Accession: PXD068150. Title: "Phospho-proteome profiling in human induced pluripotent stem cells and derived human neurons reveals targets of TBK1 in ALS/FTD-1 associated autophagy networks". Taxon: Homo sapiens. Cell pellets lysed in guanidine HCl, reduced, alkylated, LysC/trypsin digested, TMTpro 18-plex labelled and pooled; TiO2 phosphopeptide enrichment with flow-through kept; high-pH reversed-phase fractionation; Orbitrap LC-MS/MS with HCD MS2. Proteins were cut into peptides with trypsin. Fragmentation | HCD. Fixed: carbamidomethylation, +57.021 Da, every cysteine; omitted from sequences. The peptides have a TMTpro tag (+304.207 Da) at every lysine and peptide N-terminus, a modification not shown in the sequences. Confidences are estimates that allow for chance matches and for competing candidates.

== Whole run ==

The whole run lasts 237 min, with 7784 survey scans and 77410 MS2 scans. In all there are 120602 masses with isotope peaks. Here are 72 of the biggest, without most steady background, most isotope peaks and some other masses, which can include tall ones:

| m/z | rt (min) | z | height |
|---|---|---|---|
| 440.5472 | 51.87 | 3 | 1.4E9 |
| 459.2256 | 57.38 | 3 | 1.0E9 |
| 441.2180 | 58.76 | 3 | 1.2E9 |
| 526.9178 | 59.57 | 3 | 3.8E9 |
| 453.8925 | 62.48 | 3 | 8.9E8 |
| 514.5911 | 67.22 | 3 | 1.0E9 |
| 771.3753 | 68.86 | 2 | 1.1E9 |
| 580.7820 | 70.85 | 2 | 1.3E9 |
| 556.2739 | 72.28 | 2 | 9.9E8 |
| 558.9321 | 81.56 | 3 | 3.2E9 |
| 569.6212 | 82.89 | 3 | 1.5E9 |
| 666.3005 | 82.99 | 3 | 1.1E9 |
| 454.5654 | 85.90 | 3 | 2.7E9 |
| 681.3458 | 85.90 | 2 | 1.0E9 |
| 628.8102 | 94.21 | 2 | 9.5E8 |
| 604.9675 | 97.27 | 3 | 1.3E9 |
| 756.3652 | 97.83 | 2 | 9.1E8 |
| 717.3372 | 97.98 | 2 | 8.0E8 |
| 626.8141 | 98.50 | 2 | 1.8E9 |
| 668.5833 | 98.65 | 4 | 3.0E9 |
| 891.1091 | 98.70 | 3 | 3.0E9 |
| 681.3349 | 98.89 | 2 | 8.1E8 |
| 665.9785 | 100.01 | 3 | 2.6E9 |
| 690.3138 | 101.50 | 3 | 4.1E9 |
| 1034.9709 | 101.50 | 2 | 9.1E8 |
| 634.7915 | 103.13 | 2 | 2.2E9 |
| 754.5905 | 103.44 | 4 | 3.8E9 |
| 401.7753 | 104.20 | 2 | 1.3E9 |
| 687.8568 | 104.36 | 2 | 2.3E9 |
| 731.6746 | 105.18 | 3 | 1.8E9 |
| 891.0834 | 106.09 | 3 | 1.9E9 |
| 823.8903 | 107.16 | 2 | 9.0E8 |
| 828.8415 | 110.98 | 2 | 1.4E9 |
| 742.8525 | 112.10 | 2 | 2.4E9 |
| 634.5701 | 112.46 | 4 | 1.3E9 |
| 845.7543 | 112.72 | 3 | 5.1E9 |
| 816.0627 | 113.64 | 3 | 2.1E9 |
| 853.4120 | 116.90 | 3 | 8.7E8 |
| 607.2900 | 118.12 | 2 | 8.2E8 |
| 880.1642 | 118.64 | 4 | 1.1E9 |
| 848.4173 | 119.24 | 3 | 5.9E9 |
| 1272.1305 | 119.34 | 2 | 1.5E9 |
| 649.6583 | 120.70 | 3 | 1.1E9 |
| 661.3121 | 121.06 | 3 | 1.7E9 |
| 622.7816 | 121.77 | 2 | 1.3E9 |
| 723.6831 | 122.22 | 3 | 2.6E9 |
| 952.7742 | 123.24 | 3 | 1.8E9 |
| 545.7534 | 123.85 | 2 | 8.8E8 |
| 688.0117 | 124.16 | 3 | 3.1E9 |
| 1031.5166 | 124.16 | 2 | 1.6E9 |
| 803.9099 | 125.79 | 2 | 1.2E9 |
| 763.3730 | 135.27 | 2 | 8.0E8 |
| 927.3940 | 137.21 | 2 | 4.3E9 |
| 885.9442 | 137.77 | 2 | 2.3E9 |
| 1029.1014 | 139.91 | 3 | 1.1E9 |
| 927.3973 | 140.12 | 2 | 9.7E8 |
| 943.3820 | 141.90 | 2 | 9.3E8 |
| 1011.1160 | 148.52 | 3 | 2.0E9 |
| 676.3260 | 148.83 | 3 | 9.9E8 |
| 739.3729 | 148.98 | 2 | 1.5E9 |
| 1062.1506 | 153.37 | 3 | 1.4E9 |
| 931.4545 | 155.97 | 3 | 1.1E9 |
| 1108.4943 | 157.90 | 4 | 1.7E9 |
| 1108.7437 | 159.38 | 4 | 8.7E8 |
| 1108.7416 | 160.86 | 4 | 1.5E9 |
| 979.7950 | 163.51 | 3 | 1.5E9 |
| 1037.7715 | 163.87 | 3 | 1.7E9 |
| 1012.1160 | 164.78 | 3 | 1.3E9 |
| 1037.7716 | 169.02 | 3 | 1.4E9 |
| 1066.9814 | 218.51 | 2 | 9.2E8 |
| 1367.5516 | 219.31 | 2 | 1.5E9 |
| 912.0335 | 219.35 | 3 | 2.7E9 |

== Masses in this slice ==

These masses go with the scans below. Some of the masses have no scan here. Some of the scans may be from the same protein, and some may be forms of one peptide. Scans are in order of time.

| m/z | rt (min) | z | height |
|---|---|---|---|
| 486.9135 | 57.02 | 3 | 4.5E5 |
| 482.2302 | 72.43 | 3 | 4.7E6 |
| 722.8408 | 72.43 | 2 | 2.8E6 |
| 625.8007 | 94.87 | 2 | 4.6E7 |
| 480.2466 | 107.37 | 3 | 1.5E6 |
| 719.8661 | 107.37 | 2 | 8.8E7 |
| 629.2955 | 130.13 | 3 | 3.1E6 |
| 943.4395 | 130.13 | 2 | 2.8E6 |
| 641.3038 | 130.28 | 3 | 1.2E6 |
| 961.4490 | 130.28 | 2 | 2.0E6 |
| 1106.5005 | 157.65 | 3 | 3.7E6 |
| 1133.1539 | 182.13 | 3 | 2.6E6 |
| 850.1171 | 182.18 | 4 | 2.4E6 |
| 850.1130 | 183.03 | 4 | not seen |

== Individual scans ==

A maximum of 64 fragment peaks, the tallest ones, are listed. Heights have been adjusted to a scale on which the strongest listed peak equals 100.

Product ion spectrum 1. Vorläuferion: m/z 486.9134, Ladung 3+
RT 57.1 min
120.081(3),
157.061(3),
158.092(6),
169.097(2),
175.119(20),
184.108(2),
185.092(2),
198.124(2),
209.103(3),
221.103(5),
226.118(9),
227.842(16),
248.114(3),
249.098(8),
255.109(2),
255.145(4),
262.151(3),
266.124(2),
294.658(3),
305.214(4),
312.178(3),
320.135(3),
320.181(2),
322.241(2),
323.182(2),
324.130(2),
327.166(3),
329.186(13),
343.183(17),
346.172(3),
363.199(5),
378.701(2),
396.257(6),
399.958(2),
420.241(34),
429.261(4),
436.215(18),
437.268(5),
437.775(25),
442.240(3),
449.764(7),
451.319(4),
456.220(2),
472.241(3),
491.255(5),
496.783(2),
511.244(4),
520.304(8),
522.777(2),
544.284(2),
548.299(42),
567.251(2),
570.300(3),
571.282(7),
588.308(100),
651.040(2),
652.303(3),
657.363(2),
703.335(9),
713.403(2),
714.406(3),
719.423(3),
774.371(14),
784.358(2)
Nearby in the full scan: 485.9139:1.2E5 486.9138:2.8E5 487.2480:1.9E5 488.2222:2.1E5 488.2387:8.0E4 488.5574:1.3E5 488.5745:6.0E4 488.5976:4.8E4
Marked peaks:
175.12 y1 +R
262.15 y2 +S
363.20 y3 +T
491.26 y4 +Q
588.31 y5 +P
294.66 y5^2
703.34 y6 +D
774.37 y7 +A
456.22 y8^2 +H
420.24 b1 +D
548.30 b2 +Q
343.18 b3^2 +H
378.70 b4^2 +A
436.22 b5^2 +D
158.09 y1-17
346.17 y3-17
570.30 y5-18
571.28 y5-17
511.24 y9-18^2
520.30 a2
657.36 a3
198.12 internal PQ-28
209.10 internal HA
226.12 internal PQ
266.12 internal QH
324.13 internal HAD
327.17 internal PQT
305.21 tag ion
ID: DQHADPQTSR
Confidence: 0.99
Source protein: RasGAP-activating-like protein 1 (RASAL1, O95294)

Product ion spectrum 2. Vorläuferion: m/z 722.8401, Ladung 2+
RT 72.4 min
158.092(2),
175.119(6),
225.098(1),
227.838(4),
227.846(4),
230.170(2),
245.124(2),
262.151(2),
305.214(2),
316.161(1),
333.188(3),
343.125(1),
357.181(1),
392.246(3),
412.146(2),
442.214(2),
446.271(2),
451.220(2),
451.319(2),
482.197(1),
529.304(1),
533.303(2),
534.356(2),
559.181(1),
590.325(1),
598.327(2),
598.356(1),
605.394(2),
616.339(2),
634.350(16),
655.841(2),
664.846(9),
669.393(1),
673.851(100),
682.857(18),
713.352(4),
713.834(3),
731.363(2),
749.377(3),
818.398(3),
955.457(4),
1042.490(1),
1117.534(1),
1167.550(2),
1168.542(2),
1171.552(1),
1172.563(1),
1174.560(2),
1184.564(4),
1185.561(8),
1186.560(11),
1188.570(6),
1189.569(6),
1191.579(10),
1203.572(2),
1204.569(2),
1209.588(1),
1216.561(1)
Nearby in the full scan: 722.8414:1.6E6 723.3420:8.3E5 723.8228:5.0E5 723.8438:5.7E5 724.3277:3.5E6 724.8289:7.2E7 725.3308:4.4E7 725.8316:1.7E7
Marked peaks:
175.12 y1 +R
262.15 y2 +S
333.19 y3 +A
446.27 y4 +I
533.30 y5 +S
634.35 y6 +T
749.38 y7 +D
392.25 b1 +S
529.30 b2 +H
158.09 y1-17
245.12 y2-17
316.16 y3-17
616.34 y6-18
731.36 y7-18
818.40 y8-98
955.46 y9-98
598.33 b3-98
713.35 b4-98
451.22 b6-98^2
673.85 p-98^2
713.83 p-18^2
305.21 tag ion
ID: SHS(ph)DTSIASR
Confidence: 0.99
Source protein: Run domain Beclin-1-interacting and cysteine-rich domain-containing protein (RUBCN, Q92622)

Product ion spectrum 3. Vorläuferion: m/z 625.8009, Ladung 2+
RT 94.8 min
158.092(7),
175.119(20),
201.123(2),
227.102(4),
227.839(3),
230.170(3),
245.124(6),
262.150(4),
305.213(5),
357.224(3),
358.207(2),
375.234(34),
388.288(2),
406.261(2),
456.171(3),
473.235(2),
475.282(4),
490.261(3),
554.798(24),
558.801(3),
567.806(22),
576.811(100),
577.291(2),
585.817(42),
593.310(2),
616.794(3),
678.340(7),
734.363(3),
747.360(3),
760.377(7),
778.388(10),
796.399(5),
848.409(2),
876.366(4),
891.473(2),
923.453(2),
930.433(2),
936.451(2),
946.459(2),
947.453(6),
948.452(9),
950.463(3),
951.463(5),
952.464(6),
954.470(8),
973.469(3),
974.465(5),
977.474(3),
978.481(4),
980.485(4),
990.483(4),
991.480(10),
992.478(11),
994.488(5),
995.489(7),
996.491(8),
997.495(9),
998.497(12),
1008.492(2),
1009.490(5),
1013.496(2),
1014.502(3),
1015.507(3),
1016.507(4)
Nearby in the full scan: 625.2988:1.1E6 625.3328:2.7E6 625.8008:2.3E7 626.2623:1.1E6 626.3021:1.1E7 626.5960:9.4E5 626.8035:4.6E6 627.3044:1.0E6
Marked peaks:
175.12 y1 +R
262.15 y2 +S
375.23 y3 +L
490.26 y4 +D
577.29 y5 +S
678.34 y6 +T
406.26 b1 +T
876.37 b5
158.09 y1-17
245.12 y2-17
357.22 y3-18
358.21 y3-17
473.24 y4-17
747.36 y7-98
475.28 b2-98
778.39 b5-98
891.47 b6-98
576.81 p-98^2
616.79 p-18^2
201.12 internal LS
305.21 tag ion
ID: TS(ph)TSDLSR
Confidence: 0.98
Source protein: Rho GTPase-activating protein 21 (ARHGAP21, Q5T5U3)

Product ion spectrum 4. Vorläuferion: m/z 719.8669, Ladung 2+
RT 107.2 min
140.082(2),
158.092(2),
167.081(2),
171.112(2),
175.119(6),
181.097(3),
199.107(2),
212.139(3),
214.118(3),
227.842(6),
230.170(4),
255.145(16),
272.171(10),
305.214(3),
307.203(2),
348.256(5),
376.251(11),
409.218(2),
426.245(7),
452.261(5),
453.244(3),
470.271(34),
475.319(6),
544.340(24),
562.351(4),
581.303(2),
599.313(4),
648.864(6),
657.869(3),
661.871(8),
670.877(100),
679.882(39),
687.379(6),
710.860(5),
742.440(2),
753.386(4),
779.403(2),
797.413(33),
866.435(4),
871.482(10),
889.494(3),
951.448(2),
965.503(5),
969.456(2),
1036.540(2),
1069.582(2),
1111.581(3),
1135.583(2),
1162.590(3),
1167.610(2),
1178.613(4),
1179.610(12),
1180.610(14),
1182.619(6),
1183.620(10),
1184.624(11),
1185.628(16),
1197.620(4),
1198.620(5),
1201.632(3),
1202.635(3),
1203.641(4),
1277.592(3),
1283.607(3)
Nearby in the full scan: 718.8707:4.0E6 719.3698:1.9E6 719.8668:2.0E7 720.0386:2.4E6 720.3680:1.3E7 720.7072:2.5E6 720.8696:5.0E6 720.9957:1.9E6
Marked peaks:
175.12 y1 +R
272.17 y2 +P
470.27 y4 +PT
599.31 y5 +E
797.41 y7 +PT
376.25 b1 +A
475.32 b2 +V
969.46 b6
158.09 y1-17
255.15 y2-17
452.26 y4-18
453.24 y4-17
581.30 y5-18
779.40 y7-18
866.44 y8-98
965.50 y9-98
544.34 b3-98
742.44 b5-98
871.48 b6-98
951.45 b6-18
1069.58 b8-98
348.26 a1
670.88 p-98^2
710.86 p-18^2
171.11 internal PT-28
181.10 internal PT-18
199.11 internal PT
305.21 tag ion
ID: AVS(ph)PTEPTPR
Confidence: 0.99
Source protein: GATOR2 complex protein WDR59 (WDR59, Q6PJI9)

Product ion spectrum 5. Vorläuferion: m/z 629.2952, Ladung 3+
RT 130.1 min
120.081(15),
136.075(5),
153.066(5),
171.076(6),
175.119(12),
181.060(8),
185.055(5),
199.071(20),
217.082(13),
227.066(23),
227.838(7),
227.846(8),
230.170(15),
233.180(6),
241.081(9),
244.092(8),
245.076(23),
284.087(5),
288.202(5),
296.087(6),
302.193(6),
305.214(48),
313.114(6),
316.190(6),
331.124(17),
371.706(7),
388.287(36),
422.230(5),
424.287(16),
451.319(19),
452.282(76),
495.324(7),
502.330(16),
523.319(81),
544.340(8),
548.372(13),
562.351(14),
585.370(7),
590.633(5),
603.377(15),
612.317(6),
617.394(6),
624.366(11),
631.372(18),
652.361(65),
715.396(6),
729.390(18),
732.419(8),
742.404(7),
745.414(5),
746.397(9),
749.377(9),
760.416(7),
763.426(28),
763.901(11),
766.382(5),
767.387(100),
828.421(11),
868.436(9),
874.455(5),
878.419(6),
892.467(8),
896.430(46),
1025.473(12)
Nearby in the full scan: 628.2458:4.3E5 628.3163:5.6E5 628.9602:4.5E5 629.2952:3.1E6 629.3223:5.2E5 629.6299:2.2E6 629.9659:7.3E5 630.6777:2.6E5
Marked peaks:
452.28 b1 +F
523.32 b2 +A
652.36 b3 +E
767.39 b4 +D
896.43 b5 +E
1025.47 b6 +E
729.39 b7^2 +K
244.09 y2-18
245.08 y2-17
331.12 y3-98
763.43 y4-98
892.47 y5-98
749.38 b4-18
878.42 b5-18
763.90 b8-98^2
828.42 b9-98^2
424.29 a1
495.32 a2
624.37 a3
868.44 a5
544.34 internal EK-18
562.35 internal EK
120.08 Imm-F
305.21 tag ion
ID: FAEDEEKS(ph)EN
Confidence: 0.99
Source protein: Nucleolar MIF4G domain-containing protein 1 (NOM1, Q5C9Z4)

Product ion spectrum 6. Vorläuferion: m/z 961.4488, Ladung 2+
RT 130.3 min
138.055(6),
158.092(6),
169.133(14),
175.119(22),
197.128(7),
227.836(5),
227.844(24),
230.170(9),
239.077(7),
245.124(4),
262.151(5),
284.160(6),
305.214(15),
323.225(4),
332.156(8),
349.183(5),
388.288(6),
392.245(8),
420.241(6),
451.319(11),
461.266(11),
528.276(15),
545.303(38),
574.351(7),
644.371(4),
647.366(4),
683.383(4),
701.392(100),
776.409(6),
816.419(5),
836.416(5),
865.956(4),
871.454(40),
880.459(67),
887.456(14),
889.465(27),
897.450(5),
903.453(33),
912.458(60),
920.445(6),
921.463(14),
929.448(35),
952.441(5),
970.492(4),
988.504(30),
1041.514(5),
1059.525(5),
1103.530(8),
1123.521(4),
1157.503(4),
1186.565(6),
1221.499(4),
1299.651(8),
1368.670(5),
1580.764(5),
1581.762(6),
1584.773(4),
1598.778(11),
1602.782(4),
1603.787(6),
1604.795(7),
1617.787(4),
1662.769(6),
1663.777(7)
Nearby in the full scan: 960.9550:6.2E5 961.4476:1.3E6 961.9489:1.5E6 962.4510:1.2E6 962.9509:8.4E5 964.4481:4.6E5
Marked peaks:
175.12 y1 +R
262.15 y2 +S
349.18 y3 +S
545.30 y5 +PV
644.37 y6 +V
701.39 y7 +G
816.42 y8 +D
887.46 y9 +A
988.50 y10 +T
1103.53 y11 +D
392.25 b1 +S
1221.50 b8
158.09 y1-17
245.12 y2-17
332.16 y3-17
528.28 y5-17
683.38 y7-18
970.49 y10-18
1186.57 y12-64
1299.65 y13-64
461.27 b2-98
574.35 b3-98
836.42 b5-98
1123.52 b8-98
1157.50 b8-64
912.46 p-98^2
929.45 p-64^2
952.44 p-18^2
169.13 internal VP-28
197.13 internal VP
284.16 internal PVS
305.21 tag ion
ID: SS(ph)LM(ox)DTADGVPVSSR
Confidence: 0.98
Source protein: Disco-interacting protein 2 homolog B (DIP2B, Q9P265)

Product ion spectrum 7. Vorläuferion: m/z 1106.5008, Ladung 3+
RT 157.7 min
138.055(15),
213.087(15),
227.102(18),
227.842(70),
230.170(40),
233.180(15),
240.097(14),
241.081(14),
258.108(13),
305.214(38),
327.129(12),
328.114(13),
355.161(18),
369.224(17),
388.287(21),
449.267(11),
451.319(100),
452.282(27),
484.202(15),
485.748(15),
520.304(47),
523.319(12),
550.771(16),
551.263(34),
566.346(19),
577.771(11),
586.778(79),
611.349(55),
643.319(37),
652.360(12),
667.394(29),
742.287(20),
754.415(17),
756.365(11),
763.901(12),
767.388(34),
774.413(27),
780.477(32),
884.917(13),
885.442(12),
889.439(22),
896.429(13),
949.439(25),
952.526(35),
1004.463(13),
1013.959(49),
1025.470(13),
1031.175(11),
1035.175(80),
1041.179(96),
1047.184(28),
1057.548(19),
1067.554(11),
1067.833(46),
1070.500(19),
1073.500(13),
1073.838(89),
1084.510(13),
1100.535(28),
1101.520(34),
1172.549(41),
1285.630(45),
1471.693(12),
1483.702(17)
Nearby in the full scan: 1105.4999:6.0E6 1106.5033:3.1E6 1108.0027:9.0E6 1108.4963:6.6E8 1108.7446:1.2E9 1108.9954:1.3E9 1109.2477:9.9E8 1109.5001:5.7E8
Marked peaks:
451.32 y1 +K
566.35 y2 +D
667.39 y3 +T
780.48 y4 +I
952.53 y6 +GD
1067.55 y7 +D
452.28 b1 +F
523.32 b2 +A
652.36 b3 +E
767.39 b4 +D
896.43 b5 +E
1025.47 b6 +E
763.90 b8-98^2
885.44 b10-98^2
1073.84 p-98^3
305.21 tag ion
ID: FAEDEEKS(ph)ENS(ph)SEDGDITDK
Confidence: 0.50
Alternative assignments: FAEDEEKS(ph)ENSS(ph)EDGDITDK (0.50)
These differ only in where the modification sits.
Source protein: Nucleolar MIF4G domain-containing protein 1 (NOM1, Q5C9Z4)

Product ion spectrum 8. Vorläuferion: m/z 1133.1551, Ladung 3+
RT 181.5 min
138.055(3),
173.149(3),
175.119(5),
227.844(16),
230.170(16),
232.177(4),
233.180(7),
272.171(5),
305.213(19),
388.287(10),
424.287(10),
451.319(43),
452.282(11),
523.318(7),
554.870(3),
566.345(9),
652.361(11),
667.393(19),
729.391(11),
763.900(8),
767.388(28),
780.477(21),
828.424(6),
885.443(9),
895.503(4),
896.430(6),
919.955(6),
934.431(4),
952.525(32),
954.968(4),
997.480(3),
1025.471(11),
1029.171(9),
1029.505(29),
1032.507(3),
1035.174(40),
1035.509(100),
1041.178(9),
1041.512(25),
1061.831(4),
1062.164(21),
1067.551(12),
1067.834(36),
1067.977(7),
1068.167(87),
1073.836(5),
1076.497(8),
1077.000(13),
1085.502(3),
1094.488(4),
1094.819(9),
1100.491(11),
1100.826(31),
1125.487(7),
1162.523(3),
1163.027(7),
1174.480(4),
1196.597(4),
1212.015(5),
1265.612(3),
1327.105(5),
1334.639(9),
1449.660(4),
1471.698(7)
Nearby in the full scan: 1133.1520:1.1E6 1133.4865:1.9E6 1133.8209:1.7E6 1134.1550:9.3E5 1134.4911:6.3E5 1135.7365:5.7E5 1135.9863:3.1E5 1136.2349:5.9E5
Relative to scan 5, this peptide measures about 1511.58 Da heavier. The peaks in common include scan 5's b1, b2, b3, b4, b5, b6 and b7^2.
Marked peaks:
451.32 y1 +K
566.35 y2 +D
667.39 y3 +T
780.48 y4 +I
895.50 y5 +D
952.53 y6 +G
1067.55 y7 +D
1196.60 y8 +E
452.28 b1 +F
523.32 b2 +A
652.36 b3 +E
767.39 b4 +D
896.43 b5 +E
1025.47 b6 +E
729.39 b7^2 +K
934.43 b10^2 +S(ph)EN
1265.61 y9-98
763.90 b8-98^2
828.42 b9-98^2
885.44 b10-98^2
1174.48 b14-98^2
424.29 a1
997.48 a6
1100.49 p-98^3
305.21 tag ion
1100.83 p-98^3 isotope
ID: FAEDEEKS(ph)ENS(ph)S(ph)EDGDITDK
Confidence: 0.99
Source protein: Nucleolar MIF4G domain-containing protein 1 (NOM1, Q5C9Z4)

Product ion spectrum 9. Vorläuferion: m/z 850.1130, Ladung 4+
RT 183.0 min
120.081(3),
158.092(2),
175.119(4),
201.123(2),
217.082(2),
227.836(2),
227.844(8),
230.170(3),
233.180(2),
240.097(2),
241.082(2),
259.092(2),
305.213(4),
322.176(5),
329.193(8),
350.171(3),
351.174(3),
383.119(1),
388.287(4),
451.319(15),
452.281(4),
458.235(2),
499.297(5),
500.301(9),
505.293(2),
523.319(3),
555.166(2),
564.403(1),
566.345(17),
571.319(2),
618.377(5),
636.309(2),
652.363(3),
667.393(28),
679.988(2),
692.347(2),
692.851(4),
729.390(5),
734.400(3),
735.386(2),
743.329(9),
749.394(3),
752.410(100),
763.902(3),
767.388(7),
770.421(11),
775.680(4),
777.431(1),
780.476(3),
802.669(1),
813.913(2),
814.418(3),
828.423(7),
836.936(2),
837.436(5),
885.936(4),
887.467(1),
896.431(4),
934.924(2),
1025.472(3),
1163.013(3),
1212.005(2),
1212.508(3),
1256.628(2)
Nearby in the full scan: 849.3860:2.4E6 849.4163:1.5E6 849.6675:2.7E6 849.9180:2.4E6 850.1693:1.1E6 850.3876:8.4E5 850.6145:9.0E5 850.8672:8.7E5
The same neutral mass as scan 8, at another charge, but 2 min later. Shared peaks include that scan's b4, b5, b6, b7^2, y1, y2, y3 and y4.
Marked peaks:
451.32 y1 +K
566.35 y2 +D
667.39 y3 +T
780.48 y4 +I
452.28 b1 +F
523.32 b2 +A
652.36 b3 +E
767.39 b4 +D
896.43 b5 +E
1025.47 b6 +E
729.39 b7^2 +K
763.90 b8-98^2
828.42 b9-98^2
120.08 Imm-F
305.21 tag ion
ID: FAEDEEKS(ph)ENS(ph)S(ph)EDGDITDK
Confidence: 0.98
Source protein: Nucleolar MIF4G domain-containing protein 1 (NOM1, Q5C9Z4)

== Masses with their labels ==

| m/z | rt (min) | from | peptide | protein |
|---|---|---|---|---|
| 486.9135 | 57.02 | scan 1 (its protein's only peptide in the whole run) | DQHADPQTSR | RASAL1 (rests on one peptide) |
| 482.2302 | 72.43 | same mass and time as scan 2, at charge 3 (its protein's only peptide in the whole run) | SHS(ph)DTSIASR | RUBCN (rests on one peptide) |
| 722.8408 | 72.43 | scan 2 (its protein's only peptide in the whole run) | SHS(ph)DTSIASR | RUBCN (rests on one peptide) |
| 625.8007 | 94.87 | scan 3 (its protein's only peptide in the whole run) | TS(ph)TSDLSR | ARHGAP21 (rests on one peptide) |
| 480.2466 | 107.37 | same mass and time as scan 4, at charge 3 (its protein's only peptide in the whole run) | AVS(ph)PTEPTPR | WDR59 (rests on one peptide) |
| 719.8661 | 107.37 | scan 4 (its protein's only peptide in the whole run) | AVS(ph)PTEPTPR | WDR59 (rests on one peptide) |
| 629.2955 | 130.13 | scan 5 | FAEDEEKS(ph)EN | NOM1 |
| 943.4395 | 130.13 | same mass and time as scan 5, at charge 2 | FAEDEEKS(ph)EN | NOM1 |
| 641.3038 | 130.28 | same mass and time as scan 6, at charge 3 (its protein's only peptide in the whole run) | SS(ph)LM(ox)DTADGVPVSSR | DIP2B (rests on one peptide) |
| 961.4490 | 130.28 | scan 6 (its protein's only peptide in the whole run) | SS(ph)LM(ox)DTADGVPVSSR | DIP2B (rests on one peptide) |
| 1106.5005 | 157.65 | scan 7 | FAEDEEKS(ph)ENS(ph)SEDGDITDK (site uncertain) | NOM1 |
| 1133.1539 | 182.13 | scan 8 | FAEDEEKS(ph)ENS(ph)S(ph)EDGDITDK | NOM1 |
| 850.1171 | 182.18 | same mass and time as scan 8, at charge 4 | FAEDEEKS(ph)ENS(ph)S(ph)EDGDITDK | NOM1 |
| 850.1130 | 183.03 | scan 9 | FAEDEEKS(ph)ENS(ph)S(ph)EDGDITDK | NOM1 |

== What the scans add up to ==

- Scans 5, 7, 8 and 9: 2 peptides of Nucleolar MIF4G domain-containing protein 1 (NOM1, Q5C9Z4). These scans cover residues 310-329 of its 860 residues.